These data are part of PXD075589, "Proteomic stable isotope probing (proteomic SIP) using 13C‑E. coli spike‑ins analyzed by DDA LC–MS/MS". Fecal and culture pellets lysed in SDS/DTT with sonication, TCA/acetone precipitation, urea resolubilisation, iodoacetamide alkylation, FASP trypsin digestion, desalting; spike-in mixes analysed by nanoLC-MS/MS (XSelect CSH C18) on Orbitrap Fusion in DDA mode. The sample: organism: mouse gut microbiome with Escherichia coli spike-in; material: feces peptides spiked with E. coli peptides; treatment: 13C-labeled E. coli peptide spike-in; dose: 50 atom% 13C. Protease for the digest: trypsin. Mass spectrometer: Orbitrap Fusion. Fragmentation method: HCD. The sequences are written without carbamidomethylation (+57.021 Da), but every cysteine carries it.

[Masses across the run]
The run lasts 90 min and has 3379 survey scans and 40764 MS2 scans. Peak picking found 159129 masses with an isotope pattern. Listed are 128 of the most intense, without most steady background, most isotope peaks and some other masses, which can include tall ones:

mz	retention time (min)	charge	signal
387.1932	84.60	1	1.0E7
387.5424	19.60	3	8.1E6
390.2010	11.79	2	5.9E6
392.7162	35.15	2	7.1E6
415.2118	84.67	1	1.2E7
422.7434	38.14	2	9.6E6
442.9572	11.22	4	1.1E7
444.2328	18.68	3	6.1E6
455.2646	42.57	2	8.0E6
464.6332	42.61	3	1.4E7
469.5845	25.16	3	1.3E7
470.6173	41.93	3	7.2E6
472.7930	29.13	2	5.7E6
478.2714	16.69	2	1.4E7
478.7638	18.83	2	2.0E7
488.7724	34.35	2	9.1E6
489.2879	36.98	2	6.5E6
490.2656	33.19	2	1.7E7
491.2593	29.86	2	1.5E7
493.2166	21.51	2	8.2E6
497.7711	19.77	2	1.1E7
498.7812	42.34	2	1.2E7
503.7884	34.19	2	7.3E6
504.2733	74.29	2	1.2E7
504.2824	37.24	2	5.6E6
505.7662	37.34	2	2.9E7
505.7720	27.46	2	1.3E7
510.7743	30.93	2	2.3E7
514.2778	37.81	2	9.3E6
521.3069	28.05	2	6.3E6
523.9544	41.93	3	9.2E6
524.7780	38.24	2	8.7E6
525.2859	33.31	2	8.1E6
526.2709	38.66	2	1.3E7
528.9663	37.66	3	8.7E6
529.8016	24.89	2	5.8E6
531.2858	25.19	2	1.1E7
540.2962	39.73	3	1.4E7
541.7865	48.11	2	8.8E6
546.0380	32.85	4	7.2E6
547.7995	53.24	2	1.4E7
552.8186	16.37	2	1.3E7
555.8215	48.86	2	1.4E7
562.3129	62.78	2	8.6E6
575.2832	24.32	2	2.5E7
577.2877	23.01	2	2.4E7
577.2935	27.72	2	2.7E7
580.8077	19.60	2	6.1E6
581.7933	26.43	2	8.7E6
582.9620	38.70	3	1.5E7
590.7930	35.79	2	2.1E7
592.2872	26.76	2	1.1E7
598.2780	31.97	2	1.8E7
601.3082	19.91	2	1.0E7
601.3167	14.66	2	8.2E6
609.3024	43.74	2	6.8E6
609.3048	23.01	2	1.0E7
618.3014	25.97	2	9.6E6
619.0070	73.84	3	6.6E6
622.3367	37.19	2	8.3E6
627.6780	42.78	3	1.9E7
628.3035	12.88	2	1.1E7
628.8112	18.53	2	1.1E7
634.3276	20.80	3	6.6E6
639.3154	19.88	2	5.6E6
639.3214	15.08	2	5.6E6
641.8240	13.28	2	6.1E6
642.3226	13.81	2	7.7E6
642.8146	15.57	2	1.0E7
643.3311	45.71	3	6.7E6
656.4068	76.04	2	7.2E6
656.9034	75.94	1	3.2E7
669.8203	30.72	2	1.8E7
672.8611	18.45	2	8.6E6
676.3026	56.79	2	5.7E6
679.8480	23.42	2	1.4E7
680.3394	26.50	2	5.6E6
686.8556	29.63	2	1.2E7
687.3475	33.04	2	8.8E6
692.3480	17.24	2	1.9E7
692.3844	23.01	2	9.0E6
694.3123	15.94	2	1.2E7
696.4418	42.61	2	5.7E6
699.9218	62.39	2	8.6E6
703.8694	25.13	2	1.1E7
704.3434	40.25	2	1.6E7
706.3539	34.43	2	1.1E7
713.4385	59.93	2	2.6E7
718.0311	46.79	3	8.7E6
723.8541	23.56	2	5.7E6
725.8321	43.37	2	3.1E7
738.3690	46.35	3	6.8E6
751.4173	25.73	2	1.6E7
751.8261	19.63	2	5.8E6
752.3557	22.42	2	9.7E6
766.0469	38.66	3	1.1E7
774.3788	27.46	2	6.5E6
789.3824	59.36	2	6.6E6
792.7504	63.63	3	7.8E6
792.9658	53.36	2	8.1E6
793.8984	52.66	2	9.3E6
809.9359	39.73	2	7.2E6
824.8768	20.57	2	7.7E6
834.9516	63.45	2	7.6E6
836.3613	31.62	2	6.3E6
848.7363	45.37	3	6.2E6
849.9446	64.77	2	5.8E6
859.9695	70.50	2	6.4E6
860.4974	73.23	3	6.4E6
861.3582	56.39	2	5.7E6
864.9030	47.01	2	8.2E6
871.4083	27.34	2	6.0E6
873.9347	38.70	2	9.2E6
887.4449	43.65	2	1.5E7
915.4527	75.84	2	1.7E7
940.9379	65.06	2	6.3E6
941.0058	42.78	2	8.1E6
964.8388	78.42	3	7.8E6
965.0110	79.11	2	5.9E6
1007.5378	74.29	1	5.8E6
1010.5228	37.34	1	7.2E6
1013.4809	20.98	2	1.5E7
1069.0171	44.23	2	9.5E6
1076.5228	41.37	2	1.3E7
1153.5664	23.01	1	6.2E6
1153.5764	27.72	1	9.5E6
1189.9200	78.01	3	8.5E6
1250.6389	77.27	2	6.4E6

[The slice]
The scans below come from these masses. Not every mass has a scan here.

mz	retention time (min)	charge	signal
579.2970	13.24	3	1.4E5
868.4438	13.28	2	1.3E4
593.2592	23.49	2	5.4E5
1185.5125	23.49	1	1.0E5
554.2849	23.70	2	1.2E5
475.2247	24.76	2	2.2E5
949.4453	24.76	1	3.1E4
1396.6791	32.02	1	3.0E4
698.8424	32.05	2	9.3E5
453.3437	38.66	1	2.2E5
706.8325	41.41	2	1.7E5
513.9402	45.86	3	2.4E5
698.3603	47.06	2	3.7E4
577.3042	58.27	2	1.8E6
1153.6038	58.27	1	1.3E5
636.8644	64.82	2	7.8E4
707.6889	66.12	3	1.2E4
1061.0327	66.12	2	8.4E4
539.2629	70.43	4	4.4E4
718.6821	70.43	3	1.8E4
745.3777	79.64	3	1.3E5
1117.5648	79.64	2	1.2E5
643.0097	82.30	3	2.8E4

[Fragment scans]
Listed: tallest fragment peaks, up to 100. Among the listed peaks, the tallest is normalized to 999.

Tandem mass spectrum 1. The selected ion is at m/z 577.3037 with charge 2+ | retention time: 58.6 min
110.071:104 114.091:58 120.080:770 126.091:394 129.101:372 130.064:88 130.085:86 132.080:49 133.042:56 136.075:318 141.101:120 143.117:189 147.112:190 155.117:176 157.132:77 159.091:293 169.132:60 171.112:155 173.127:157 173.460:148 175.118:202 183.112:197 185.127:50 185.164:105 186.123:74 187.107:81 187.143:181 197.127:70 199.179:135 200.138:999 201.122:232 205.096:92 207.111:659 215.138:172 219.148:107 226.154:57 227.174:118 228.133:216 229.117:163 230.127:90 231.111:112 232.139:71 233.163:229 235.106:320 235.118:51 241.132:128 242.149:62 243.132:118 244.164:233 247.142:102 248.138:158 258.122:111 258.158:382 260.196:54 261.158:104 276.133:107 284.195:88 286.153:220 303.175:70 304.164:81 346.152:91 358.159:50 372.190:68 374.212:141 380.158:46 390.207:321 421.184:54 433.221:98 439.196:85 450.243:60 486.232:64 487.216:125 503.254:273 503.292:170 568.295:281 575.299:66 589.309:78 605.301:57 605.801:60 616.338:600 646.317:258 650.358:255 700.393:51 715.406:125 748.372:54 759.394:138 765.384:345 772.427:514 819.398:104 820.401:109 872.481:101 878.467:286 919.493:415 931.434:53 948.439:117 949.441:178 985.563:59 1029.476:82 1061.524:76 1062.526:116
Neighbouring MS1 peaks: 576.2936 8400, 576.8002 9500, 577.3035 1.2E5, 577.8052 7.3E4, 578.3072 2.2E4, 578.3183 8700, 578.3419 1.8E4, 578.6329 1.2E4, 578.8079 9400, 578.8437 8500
Best candidate: SFFGVIEAAGR
ID confidence: 99%
Fragment ions: [(175.118, "y1"), (232.139, "y2"), (303.175, "y3"), (374.212, "y4"), (503.254, "y5"), (616.338, "y6"), (715.406, "y7"), (772.427, "y8"), (919.493, "y9"), (235.106, "b2"), (439.196, "b4"), (486.232, "y5-NH3"), (421.184, "b4-H2O"), (207.111, "a2"), (568.295, "p-H2O++"), (304.164, "FGV internal"), (120.080, "immonium F")]

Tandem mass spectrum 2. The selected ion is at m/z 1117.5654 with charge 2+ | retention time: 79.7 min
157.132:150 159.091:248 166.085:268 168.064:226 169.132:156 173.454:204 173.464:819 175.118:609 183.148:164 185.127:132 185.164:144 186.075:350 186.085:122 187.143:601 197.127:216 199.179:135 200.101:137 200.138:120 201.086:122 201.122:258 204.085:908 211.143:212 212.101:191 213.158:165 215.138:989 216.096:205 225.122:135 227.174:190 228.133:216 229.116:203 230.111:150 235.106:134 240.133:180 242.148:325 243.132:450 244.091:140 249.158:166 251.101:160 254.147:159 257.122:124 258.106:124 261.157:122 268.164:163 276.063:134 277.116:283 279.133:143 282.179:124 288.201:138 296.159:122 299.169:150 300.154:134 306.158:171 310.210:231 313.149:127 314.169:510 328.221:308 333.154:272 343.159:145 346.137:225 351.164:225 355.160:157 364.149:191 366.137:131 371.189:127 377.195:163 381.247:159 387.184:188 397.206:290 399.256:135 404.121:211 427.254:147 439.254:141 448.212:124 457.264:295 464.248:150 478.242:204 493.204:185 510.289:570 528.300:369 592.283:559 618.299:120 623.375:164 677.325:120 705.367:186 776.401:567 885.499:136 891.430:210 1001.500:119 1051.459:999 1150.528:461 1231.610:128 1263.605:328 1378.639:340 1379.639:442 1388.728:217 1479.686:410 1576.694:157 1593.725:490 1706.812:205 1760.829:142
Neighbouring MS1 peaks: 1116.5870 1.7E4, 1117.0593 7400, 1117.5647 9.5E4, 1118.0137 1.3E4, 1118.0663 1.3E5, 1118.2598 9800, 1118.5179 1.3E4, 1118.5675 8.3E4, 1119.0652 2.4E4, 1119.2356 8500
Best candidate: TILEALNTDLVCDAINTAMR
ID confidence: 99%
Fragment ions: [(175.118, "y1"), (306.158, "y2"), (377.195, "y3"), (478.242, "y4"), (592.283, "y5"), (705.367, "y6"), (776.401, "y7"), (891.430, "y8"), (1051.459, "y9"), (1150.528, "y10"), (1263.605, "y11"), (1378.639, "y12"), (1479.686, "y13"), (1593.725, "y14"), (1706.812, "y15"), (215.138, "b2"), (328.221, "b3"), (457.264, "b4"), (528.300, "b5"), (1576.694, "y14-NH3"), (1760.829, "y16-NH3"), (197.127, "b2-H2O"), (310.210, "b3-H2O"), (439.254, "b4-H2O"), (510.289, "b5-H2O"), (623.375, "b6-H2O"), (187.143, "a2"), (157.132, "AL-CO internal"), (185.127, "AL internal"), (185.164, "LV-CO internal"), (199.179, "IL-CO internal"), (200.138, "LN-CO internal"), (201.086, "EA internal"), (201.122, "DL-CO internal"), (213.158, "LV internal"), (216.096, "NT internal"), (225.122, "LE-H2O internal"), (227.174, "IL internal"), (228.133, "LN internal"), (229.116, "DL internal"), (243.132, "LE internal"), (276.063, "CD internal"), (296.159, "LEA-H2O internal"), (299.169, "ALN internal"), (300.154, "DAI internal"), (314.169, "LEA internal"), (427.254, "ILEA internal"), (1379.639, "y12 isotope")]

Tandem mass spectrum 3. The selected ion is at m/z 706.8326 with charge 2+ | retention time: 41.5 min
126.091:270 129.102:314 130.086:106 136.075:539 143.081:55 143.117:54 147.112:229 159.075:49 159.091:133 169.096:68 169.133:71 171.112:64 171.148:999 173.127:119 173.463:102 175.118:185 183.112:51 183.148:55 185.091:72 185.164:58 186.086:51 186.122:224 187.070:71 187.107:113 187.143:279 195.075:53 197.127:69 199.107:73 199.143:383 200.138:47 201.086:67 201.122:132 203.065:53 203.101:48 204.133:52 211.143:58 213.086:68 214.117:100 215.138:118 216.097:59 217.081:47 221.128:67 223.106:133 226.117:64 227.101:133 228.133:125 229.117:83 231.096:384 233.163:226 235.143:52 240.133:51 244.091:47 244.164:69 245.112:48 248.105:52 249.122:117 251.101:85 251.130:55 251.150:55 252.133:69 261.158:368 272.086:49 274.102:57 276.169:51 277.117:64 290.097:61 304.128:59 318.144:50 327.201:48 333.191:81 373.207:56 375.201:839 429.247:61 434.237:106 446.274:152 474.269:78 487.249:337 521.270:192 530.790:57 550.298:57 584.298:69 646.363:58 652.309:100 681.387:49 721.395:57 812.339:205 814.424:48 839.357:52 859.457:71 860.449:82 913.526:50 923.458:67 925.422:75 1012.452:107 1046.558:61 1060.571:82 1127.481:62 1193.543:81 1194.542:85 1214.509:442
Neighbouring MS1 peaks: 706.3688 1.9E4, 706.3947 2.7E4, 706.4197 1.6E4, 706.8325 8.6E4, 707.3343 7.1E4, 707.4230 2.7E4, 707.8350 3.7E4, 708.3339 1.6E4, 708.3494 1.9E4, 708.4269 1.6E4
Best candidate: VVSDSICMSTWK
ID confidence: 99%
Fragment ions: [(147.112, "y1"), (333.191, "y2"), (434.237, "y3"), (521.270, "y4"), (652.309, "y5"), (812.339, "y6"), (925.422, "y7"), (1012.452, "y8"), (1127.481, "y9"), (1214.509, "y10"), (199.143, "b2"), (129.102, "y1-H2O"), (130.086, "y1-NH3"), (171.148, "a2"), (272.086, "SDS-H2O internal"), (290.097, "SDS internal"), (159.091, "immonium W")]

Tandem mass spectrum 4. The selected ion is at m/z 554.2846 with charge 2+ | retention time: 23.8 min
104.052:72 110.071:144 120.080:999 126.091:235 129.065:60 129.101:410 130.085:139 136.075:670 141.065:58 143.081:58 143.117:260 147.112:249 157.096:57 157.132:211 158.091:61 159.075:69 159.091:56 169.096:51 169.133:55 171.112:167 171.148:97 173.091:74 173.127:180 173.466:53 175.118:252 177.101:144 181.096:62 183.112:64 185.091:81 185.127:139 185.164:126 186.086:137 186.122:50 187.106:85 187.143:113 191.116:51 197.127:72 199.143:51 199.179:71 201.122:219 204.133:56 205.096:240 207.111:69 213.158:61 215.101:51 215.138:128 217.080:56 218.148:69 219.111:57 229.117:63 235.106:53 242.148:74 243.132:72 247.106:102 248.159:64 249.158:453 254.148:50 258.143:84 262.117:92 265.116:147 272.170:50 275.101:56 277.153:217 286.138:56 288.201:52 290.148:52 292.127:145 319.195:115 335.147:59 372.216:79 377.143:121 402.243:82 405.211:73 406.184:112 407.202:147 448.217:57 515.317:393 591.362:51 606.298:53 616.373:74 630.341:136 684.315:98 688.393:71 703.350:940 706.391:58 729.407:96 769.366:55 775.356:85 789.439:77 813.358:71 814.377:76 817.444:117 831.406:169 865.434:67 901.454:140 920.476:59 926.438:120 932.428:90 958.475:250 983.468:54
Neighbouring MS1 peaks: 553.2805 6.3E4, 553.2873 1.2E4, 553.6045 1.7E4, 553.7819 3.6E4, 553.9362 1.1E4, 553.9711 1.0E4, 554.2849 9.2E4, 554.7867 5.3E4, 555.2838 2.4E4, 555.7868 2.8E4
Best candidate: IYQPSLACR
ID confidence: 99%
Fragment ions: [(175.118, "y1"), (335.147, "y2"), (406.184, "y3"), (606.298, "y5"), (703.350, "y6"), (831.406, "y7"), (277.153, "b2"), (405.211, "b3"), (158.091, "y1-NH3"), (814.377, "y7-NH3"), (407.202, "y7-H2O++"), (249.158, "a2"), (136.075, "immonium Y")]

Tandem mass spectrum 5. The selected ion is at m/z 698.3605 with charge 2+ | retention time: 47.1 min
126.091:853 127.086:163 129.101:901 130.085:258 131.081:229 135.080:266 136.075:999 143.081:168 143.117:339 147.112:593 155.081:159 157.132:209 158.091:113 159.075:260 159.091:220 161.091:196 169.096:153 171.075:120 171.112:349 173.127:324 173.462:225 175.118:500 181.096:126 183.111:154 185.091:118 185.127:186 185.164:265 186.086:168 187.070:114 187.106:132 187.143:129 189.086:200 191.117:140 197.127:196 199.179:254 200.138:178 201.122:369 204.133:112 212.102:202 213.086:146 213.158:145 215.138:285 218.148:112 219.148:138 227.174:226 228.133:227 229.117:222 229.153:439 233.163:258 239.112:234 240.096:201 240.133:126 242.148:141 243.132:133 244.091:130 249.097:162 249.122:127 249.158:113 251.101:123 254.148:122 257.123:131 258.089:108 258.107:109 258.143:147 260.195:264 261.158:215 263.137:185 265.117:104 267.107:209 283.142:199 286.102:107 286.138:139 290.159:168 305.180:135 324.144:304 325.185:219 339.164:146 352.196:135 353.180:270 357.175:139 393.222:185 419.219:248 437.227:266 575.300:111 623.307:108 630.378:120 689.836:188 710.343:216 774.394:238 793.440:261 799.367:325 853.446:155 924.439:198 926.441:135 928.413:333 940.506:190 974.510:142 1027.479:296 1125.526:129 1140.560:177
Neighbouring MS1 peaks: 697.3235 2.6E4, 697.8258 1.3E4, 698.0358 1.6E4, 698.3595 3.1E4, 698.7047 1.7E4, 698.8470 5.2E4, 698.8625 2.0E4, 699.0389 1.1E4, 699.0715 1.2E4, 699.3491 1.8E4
Best candidate: GLTSLDVSGFNTGK
ID confidence: 90%
Fragment ions: [(147.112, "y1"), (204.133, "y2"), (305.180, "y3"), (419.219, "y4"), (623.307, "y6"), (710.343, "y7"), (924.439, "y9"), (171.112, "b2"), (129.101, "y1-H2O"), (130.085, "y1-NH3"), (187.106, "y2-NH3"), (254.148, "b3-H2O"), (143.117, "a2"), (689.836, "p-NH3++")]

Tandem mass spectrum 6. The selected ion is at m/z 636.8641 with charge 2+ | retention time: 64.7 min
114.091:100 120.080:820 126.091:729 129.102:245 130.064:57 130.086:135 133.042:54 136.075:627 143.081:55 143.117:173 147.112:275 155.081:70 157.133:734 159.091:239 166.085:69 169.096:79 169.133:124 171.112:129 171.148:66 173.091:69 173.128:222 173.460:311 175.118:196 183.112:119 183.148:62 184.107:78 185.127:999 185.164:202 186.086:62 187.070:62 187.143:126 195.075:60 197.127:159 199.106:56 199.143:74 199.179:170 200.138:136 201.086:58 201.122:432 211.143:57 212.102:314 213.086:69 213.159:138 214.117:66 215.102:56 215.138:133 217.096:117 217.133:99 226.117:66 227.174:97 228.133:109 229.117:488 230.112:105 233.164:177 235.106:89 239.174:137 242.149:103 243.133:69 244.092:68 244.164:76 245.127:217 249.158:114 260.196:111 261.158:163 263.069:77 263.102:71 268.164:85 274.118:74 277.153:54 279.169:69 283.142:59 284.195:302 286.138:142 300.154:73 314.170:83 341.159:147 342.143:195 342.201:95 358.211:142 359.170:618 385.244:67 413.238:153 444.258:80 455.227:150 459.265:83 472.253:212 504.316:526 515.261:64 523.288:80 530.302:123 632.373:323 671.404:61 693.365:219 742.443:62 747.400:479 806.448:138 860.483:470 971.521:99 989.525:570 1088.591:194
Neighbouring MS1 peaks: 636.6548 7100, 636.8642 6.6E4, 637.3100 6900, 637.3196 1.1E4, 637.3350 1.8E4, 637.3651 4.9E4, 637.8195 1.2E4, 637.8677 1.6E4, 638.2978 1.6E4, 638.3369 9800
Best candidate: ALVELDGAPFLK
ID confidence: 99%
Fragment ions: [(147.112, "y1"), (260.196, "y2"), (504.316, "y4"), (632.373, "y6"), (747.400, "y7"), (860.483, "y8"), (989.525, "y9"), (1088.591, "y10"), (185.127, "b2"), (284.195, "b3"), (413.238, "b4"), (129.102, "y1-H2O"), (130.086, "y1-NH3"), (971.521, "y9-H2O"), (157.133, "a2"), (385.244, "a4"), (226.117, "GAP internal"), (244.092, "DGA internal"), (286.138, "LDG internal"), (342.201, "LVE internal"), (358.211, "PFL internal"), (120.080, "immonium F")]

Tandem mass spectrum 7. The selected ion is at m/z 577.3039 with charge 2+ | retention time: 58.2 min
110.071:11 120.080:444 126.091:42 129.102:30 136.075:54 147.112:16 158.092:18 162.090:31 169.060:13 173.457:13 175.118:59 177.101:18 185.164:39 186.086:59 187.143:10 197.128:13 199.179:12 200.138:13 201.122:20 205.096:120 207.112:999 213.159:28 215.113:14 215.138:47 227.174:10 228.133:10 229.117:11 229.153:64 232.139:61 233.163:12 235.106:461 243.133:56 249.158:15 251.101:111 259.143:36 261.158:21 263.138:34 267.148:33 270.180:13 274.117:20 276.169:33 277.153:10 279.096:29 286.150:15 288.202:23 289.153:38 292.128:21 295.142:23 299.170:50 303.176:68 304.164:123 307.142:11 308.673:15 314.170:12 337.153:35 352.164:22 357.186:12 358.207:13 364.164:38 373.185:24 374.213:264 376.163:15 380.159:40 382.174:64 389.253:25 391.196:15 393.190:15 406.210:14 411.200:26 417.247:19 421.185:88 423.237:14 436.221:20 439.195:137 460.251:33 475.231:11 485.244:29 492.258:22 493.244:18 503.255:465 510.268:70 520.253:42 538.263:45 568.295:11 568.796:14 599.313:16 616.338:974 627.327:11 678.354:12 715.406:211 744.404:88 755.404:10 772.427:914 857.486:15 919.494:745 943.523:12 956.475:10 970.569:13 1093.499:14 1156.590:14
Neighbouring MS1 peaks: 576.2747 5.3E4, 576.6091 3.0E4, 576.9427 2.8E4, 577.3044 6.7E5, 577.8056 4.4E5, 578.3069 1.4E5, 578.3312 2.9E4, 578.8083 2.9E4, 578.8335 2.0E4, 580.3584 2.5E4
The same precursor as scan 1 and at about the same time. The peaks in common include that scan's y2, y3, y4, y5, y6, y7, y8 and y9.
Best candidate: SFFGVIEAAGR
ID confidence: 99%
Fragment ions: [(175.118, "y1"), (232.139, "y2"), (303.176, "y3"), (374.213, "y4"), (503.255, "y5"), (616.338, "y6"), (308.673, "y6++"), (715.406, "y7"), (358.207, "y7++"), (772.427, "y8"), (919.494, "y9"), (460.251, "y9++"), (235.106, "b2"), (382.174, "b3"), (439.195, "b4"), (538.263, "b5"), (158.092, "y1-NH3"), (215.113, "y2-NH3"), (286.150, "y3-NH3"), (357.186, "y4-NH3"), (485.244, "y5-H2O"), (599.313, "y6-NH3"), (755.404, "y8-NH3"), (364.164, "b3-H2O"), (421.185, "b4-H2O"), (520.253, "b5-H2O"), (207.112, "a2"), (411.200, "a4"), (510.268, "a5"), (568.295, "p-H2O++"), (177.101, "FG-CO internal"), (185.164, "VI-CO internal"), (205.096, "FG internal"), (213.159, "VI internal"), (215.138, "IE-CO internal"), (243.133, "IE internal"), (267.148, "FF-CO internal"), (270.180, "GVI internal"), (295.142, "FF internal"), (304.164, "FGV internal"), (314.170, "IEA internal"), (352.164, "FFG internal"), (417.247, "FGVI internal"), (120.080, "immonium F"), (568.796, "p-H2O++ isotope")]

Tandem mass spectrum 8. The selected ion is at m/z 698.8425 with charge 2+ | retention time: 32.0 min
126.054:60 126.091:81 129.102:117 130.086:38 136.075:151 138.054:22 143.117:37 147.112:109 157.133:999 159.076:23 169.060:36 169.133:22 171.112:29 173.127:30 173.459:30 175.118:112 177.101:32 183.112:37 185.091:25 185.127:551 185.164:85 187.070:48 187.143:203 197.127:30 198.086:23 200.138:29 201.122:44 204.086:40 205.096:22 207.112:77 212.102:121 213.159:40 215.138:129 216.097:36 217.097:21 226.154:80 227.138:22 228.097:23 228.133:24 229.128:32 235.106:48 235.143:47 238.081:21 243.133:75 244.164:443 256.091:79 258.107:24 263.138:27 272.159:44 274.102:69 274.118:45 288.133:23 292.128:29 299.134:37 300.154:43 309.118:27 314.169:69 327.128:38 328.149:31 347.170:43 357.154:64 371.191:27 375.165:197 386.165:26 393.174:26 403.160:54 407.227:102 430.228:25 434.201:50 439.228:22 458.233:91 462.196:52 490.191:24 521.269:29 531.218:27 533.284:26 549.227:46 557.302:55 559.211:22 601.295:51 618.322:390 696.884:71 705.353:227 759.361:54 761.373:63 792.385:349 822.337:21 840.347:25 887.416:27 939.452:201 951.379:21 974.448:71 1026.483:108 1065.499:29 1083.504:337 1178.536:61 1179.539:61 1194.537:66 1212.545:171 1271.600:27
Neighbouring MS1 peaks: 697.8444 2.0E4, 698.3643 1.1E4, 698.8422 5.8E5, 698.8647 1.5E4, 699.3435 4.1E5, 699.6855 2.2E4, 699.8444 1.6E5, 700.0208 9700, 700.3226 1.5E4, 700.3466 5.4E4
Best candidate: ALEGSFSSPNYPK
ID confidence: 99%
Fragment ions: [(147.112, "y1"), (244.164, "y2"), (407.227, "y3"), (521.269, "y4"), (618.322, "y5"), (705.353, "y6"), (792.385, "y7"), (939.452, "y8"), (1026.483, "y9"), (1083.504, "y10"), (1212.545, "y11"), (185.127, "b2"), (314.169, "b3"), (371.191, "b4"), (129.102, "y1-H2O"), (130.086, "y1-NH3"), (226.154, "y2-H2O"), (227.138, "y2-NH3"), (601.295, "y5-NH3"), (1065.499, "y10-H2O"), (1194.537, "y11-H2O"), (157.133, "a2"), (159.076, "EG-CO internal"), (169.060, "EG-H2O internal"), (185.091, "SP internal"), (187.070, "EG internal"), (207.112, "SF-CO internal"), (212.102, "PN internal"), (215.138, "LE-CO internal"), (217.097, "SF-H2O internal"), (235.106, "SF internal"), (243.133, "LE internal"), (256.091, "EGS-H2O internal"), (274.102, "EGS internal"), (274.118, "GSF-H2O internal"), (292.128, "GSF internal"), (299.134, "SPN internal"), (300.154, "LEG internal"), (375.165, "PNY internal"), (386.165, "SSPN internal"), (462.196, "SPNY internal"), (136.075, "immonium Y")]

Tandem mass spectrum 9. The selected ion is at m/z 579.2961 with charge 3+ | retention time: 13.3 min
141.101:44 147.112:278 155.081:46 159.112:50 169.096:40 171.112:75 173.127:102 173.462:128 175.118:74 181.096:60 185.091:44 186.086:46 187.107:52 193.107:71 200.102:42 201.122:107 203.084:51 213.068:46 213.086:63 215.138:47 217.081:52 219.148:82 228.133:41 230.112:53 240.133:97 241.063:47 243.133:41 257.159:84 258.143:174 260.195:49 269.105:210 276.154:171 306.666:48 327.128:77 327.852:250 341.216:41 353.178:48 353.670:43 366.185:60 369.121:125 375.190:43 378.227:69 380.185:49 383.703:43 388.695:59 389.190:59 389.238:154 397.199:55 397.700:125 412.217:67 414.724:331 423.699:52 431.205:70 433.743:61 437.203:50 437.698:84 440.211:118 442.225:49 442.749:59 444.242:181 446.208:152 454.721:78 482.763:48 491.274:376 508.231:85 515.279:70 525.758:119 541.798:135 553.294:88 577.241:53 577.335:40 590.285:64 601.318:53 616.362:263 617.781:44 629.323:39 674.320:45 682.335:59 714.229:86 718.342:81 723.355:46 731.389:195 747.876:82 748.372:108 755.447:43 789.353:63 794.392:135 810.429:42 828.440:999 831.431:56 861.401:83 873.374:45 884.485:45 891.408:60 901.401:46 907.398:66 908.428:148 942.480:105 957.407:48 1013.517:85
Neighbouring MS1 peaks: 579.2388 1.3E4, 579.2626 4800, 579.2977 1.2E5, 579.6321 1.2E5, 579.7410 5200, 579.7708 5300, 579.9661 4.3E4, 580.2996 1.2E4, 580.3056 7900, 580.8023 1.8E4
Best candidate: HMKPTQANPDGGIIEK
ID confidence: 99%
Fragment ions: [(147.112, "y1"), (276.154, "y2"), (389.238, "y3"), (616.362, "y6"), (731.389, "y7"), (828.440, "y8"), (414.724, "y8++"), (942.480, "y9"), (1013.517, "y10"), (269.105, "b2"), (397.199, "b3"), (723.355, "b6"), (794.392, "b7"), (397.700, "b7++"), (908.428, "b8"), (454.721, "b8++"), (617.781, "b12++"), (674.320, "b13++"), (258.143, "y2-H2O"), (810.429, "y8-H2O"), (353.178, "b6-H2O++"), (353.670, "b6-NH3++"), (388.695, "b7-H2O++"), (389.190, "b7-NH3++"), (891.408, "b8-NH3"), (446.208, "b8-NH3++"), (171.112, "GI internal"), (185.091, "PD-CO internal"), (186.086, "AN internal"), (200.102, "QA internal"), (213.086, "PD internal"), (215.138, "IE-CO internal"), (228.133, "GGI internal"), (230.112, "TQ internal"), (243.133, "IE internal"), (327.128, "NPD internal"), (341.216, "GGII internal"), (440.211, "PDGGI internal"), (553.294, "PDGGII internal")]

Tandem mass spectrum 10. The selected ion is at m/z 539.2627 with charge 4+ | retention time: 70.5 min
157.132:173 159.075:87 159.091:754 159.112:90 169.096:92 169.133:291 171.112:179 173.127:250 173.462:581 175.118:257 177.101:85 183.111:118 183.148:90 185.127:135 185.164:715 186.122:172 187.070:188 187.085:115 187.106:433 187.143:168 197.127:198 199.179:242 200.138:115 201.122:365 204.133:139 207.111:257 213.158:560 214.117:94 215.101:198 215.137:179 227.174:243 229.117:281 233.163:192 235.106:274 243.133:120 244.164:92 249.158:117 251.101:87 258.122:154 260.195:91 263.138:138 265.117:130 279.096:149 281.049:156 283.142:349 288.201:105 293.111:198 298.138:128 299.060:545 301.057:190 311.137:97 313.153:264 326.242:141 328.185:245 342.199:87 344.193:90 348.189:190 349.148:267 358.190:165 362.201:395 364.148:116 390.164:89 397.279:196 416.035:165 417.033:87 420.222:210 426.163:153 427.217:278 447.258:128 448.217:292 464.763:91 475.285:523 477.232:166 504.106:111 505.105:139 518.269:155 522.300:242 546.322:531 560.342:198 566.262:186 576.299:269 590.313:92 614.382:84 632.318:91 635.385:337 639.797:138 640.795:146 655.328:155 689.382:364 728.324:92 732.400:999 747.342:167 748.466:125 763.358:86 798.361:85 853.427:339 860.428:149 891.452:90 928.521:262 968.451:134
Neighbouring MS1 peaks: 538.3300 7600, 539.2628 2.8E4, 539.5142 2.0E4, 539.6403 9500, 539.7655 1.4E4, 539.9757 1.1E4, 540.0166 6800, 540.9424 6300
Best candidate: YANVLDSLFYDPTHSFHK
ID confidence: 90%
Fragment ions: [(518.269, "y4"), (655.328, "y5"), (853.427, "y7"), (427.217, "y7++"), (968.451, "y8"), (566.262, "y9++"), (639.797, "y10++"), (235.106, "b2"), (349.148, "b3"), (448.217, "b4"), (763.358, "b7"), (207.111, "a2"), (420.222, "a4")]
Likely co-fragmented peptide: IVLAYEPVWAIGTGK [z=3] - y2 204.133, b2 213.158, b3 326.242, y4 362.201, b4 397.279, y5 475.285, y6 546.322, b5 560.342, b6 689.382, y7 732.400, y9 928.521

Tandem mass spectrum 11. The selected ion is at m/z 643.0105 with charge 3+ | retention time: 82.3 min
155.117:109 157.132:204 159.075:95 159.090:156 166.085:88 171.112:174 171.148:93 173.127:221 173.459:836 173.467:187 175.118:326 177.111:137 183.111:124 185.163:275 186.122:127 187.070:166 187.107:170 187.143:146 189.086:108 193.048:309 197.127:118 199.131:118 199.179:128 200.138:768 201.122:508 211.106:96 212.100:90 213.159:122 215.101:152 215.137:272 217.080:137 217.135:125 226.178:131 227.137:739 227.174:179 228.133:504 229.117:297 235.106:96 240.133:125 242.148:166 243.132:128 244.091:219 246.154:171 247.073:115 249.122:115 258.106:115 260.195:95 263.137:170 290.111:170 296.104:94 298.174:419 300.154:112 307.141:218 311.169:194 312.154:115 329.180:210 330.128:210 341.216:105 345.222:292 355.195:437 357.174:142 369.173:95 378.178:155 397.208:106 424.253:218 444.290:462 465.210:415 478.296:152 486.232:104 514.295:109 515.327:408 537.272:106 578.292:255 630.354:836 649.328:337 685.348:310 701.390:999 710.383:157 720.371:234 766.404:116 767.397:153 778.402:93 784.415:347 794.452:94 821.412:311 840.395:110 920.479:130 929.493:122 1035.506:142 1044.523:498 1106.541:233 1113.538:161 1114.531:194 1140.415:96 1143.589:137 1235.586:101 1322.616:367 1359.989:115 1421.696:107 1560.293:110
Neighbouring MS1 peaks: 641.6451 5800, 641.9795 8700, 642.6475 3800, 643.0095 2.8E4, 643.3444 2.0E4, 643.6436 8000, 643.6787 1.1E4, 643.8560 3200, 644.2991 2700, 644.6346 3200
Best candidate: NLTLDQVVDDIADAVVAR
ID confidence: 99%
Fragment ions: [(175.118, "y1"), (246.154, "y2"), (345.222, "y3"), (444.290, "y4"), (515.327, "y5"), (630.354, "y6"), (701.390, "y7"), (929.493, "y9"), (1044.523, "y10"), (1143.589, "y11"), (228.133, "b2"), (329.180, "b3"), (685.348, "b6"), (784.415, "b7"), (1113.538, "b10"), (211.106, "b2-NH3"), (311.169, "b3-H2O"), (312.154, "b3-NH3"), (424.253, "b4-H2O"), (766.404, "b7-H2O"), (200.138, "a2"), (258.106, "ADA internal"), (300.154, "DIA internal"), (330.128, "VDD internal"), (341.216, "AVVA internal"), (357.174, "LDQ internal")]

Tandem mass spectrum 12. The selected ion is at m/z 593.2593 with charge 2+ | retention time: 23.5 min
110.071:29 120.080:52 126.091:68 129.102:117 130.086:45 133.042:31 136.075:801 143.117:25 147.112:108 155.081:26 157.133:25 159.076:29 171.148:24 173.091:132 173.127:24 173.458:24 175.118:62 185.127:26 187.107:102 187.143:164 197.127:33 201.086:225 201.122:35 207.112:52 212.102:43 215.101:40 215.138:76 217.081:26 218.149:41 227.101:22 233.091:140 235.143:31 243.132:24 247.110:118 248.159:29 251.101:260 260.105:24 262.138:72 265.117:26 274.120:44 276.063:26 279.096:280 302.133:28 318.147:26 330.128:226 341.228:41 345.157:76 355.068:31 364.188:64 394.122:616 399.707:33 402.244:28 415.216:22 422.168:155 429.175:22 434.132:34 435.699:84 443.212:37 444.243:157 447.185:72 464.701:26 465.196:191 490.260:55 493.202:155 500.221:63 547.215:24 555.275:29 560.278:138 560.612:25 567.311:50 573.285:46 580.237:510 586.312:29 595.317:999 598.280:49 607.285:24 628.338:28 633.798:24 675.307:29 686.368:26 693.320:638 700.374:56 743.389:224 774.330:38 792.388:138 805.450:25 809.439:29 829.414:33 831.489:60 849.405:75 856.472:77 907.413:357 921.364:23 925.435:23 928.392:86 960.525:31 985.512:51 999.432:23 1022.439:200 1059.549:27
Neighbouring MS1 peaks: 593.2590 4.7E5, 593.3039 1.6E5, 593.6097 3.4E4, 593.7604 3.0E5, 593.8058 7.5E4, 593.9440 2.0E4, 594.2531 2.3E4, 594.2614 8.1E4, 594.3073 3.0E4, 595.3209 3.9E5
Best candidate: YDDVLSACDK
ID confidence: 99%
Fragment ions: [(147.112, "y1"), (262.138, "y2"), (422.168, "y3"), (493.202, "y4"), (580.237, "y5"), (693.320, "y6"), (792.388, "y7"), (907.413, "y8"), (1022.439, "y9"), (279.096, "b2"), (394.122, "b3"), (129.102, "y1-H2O"), (130.086, "y1-NH3"), (251.101, "a2"), (159.076, "SA internal"), (173.127, "LS-CO internal"), (187.107, "DV-CO internal"), (201.122, "LS internal"), (215.101, "DV internal"), (276.063, "CD internal"), (330.128, "DDV internal"), (415.216, "DVLS internal"), (434.132, "SACD internal"), (443.212, "DDVL internal"), (133.042, "immonium C(cam)"), (136.075, "immonium Y")]

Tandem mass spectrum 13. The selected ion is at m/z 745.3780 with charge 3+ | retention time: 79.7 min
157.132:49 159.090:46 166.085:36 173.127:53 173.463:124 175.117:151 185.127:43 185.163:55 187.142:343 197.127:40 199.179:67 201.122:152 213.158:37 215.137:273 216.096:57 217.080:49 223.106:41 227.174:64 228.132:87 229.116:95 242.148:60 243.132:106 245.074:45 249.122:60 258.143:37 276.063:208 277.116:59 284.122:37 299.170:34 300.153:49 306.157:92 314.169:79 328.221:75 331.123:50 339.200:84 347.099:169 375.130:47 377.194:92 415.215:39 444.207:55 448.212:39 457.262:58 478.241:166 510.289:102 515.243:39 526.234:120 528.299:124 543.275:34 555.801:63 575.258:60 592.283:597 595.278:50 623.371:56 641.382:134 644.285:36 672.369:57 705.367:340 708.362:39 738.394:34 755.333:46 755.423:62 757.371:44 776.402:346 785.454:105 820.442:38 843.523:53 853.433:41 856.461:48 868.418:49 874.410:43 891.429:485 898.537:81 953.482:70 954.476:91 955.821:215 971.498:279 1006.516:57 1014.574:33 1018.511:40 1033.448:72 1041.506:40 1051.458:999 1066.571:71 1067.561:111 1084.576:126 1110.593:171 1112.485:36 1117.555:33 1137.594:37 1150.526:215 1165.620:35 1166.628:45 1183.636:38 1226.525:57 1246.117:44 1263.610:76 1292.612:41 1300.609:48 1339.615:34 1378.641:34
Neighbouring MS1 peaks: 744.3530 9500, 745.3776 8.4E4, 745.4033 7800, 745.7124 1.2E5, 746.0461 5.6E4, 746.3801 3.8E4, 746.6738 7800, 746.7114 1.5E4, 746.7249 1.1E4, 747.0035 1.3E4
The same neutral mass as scan 2, at another charge and at about the same time. The peaks in common include scan 2's y5, y6, y7, y8, y9, y10, y11 and y12.
Best candidate: TILEALNTDLVCDAINTAMR
ID confidence: 99%
Fragment ions: [(175.117, "y1"), (306.157, "y2"), (377.194, "y3"), (478.241, "y4"), (592.283, "y5"), (705.367, "y6"), (776.402, "y7"), (891.429, "y8"), (1051.458, "y9"), (526.234, "y9++"), (1150.526, "y10"), (1263.610, "y11"), (1378.641, "y12"), (215.137, "b2"), (328.221, "b3"), (457.262, "b4"), (528.299, "b5"), (641.382, "b6"), (755.423, "b7"), (971.498, "b9"), (1084.576, "b10"), (575.258, "y5-NH3"), (874.410, "y8-NH3"), (1033.448, "y9-H2O"), (197.127, "b2-H2O"), (510.289, "b5-H2O"), (623.371, "b6-H2O"), (738.394, "b7-NH3"), (953.482, "b9-H2O"), (954.476, "b9-NH3"), (1066.571, "b10-H2O"), (1067.561, "b10-NH3"), (1166.628, "b11-NH3"), (187.142, "a2"), (1117.555, "p++"), (157.132, "AL-CO internal"), (185.127, "AL internal"), (185.163, "LV-CO internal"), (199.179, "IL-CO internal"), (201.122, "DL-CO internal"), (213.158, "LV internal"), (216.096, "NT internal"), (217.080, "TD internal"), (227.174, "IL internal"), (228.132, "LN internal"), (229.116, "DL internal"), (243.132, "LE internal"), (276.063, "CD internal"), (299.170, "ALN internal"), (300.153, "DAI internal"), (314.169, "LEA internal"), (331.123, "NTD internal"), (347.099, "CDA internal"), (375.130, "VCD internal"), (444.207, "LNTD internal")]

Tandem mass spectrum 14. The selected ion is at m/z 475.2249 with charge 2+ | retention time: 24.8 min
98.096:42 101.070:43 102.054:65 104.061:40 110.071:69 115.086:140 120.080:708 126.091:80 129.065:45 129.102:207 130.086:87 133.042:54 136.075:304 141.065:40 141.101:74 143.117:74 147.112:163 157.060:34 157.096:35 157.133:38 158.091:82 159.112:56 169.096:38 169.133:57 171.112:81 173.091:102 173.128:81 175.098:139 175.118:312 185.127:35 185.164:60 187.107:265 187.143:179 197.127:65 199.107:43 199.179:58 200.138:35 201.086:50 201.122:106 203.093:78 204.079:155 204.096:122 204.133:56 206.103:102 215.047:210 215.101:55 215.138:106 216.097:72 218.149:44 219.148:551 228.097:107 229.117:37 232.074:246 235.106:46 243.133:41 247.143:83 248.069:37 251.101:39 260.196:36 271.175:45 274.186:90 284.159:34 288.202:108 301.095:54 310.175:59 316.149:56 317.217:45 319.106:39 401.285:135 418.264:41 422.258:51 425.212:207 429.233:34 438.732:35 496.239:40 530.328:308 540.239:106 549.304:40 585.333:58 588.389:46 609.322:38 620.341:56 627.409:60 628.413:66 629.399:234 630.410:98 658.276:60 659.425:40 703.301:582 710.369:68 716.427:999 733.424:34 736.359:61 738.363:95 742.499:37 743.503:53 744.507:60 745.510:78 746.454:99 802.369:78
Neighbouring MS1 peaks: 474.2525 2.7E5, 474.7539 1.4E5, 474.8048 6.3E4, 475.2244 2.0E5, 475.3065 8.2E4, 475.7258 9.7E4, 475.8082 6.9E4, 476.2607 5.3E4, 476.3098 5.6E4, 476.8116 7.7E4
Best candidate: FVYDSYR
ID confidence: 98%
Fragment ions: [(175.118, "y1"), (425.212, "y3"), (540.239, "y4"), (703.301, "y5"), (802.369, "y6"), (247.143, "b2"), (158.091, "y1-NH3"), (219.148, "a2"), (120.080, "immonium F"), (136.075, "immonium Y")]

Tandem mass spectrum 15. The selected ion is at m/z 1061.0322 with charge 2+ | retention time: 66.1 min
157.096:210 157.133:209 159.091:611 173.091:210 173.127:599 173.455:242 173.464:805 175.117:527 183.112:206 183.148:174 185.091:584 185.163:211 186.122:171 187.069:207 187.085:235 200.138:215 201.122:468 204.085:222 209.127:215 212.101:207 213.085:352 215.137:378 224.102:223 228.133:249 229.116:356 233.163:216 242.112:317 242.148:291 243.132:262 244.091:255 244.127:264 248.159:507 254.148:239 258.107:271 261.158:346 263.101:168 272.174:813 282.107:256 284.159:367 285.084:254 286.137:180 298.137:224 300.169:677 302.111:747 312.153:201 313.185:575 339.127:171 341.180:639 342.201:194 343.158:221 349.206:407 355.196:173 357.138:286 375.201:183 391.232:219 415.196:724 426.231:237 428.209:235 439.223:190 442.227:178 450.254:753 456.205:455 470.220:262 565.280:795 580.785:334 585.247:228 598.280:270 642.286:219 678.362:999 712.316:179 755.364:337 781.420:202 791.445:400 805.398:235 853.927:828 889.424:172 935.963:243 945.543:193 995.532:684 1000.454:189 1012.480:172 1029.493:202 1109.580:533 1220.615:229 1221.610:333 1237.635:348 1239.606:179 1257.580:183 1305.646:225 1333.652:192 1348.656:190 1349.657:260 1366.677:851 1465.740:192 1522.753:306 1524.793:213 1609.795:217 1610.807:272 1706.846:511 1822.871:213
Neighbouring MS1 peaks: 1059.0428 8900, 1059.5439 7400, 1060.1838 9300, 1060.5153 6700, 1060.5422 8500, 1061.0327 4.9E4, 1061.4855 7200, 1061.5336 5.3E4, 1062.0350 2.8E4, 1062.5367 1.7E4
Best candidate: IWDPSGVEQNGFILDTTTK
ID confidence: 99%
Fragment ions: [(248.159, "y2"), (349.206, "y3"), (450.254, "y4"), (565.280, "y5"), (678.362, "y6"), (791.445, "y7"), (995.532, "y9"), (1109.580, "y10"), (1237.635, "y11"), (1366.677, "y12"), (1465.740, "y13"), (1522.753, "y14"), (1609.795, "y15"), (805.398, "y15++"), (1706.846, "y16"), (853.927, "y16++"), (300.169, "b2"), (415.196, "b3"), (755.364, "b7"), (1220.615, "y11-NH3"), (1348.656, "y12-H2O"), (1349.657, "y12-NH3"), (272.174, "a2"), (224.102, "PSG-H2O internal"), (242.112, "PSG internal"), (244.127, "SGV internal"), (286.137, "GVE internal"), (341.180, "PSGV internal"), (342.201, "ILD internal"), (357.138, "DPSG internal"), (470.220, "PSGVE internal"), (598.280, "PSGVEQ internal"), (159.091, "immonium W"), (1221.610, "y11-NH3 isotope"), (1610.807, "y15 isotope")]

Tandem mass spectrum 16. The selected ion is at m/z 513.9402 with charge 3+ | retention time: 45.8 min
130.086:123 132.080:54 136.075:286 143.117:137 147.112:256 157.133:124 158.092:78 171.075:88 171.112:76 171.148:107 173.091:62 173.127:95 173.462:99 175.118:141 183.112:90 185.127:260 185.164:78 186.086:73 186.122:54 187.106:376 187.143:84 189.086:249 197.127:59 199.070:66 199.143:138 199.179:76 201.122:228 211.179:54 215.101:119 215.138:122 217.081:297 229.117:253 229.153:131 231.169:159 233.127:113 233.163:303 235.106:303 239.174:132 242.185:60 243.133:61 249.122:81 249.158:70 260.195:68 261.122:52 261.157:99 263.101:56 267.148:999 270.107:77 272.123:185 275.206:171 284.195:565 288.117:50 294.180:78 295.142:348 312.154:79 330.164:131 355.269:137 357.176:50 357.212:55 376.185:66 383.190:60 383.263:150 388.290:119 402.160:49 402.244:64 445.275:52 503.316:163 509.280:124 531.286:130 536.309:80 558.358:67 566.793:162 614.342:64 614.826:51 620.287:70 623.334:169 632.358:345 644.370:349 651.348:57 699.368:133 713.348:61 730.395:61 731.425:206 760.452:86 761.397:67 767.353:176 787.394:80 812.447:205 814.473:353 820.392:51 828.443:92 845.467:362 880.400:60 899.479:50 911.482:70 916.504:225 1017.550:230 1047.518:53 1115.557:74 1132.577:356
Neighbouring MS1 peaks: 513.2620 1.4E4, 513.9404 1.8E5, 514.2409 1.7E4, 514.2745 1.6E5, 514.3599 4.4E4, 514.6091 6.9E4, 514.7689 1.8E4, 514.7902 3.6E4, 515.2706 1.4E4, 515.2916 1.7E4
Best candidate: unassigned

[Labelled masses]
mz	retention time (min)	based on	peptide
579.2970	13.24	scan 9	HMKPTQANPDGGIIEK
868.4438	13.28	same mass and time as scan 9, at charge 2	HMKPTQANPDGGIIEK
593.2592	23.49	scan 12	YDDVLSACDK
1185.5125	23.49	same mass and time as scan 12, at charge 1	YDDVLSACDK
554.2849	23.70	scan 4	IYQPSLACR
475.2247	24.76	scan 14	FVYDSYR
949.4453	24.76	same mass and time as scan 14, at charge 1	FVYDSYR
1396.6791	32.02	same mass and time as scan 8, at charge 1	ALEGSFSSPNYPK
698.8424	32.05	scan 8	ALEGSFSSPNYPK
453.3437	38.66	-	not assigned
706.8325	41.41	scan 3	VVSDSICMSTWK
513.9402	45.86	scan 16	not assigned
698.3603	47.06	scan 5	GLTSLDVSGFNTGK
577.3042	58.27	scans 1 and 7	SFFGVIEAAGR
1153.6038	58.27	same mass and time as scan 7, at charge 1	SFFGVIEAAGR
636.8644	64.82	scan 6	ALVELDGAPFLK
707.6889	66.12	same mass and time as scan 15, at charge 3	IWDPSGVEQNGFILDTTTK
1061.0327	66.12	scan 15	IWDPSGVEQNGFILDTTTK
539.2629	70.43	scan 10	YANVLDSLFYDPTHSFHK
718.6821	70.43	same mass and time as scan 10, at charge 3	YANVLDSLFYDPTHSFHK
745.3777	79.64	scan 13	TILEALNTDLVCDAINTAMR
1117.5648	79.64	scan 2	TILEALNTDLVCDAINTAMR
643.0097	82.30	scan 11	NLTLDQVVDDIADAVVAR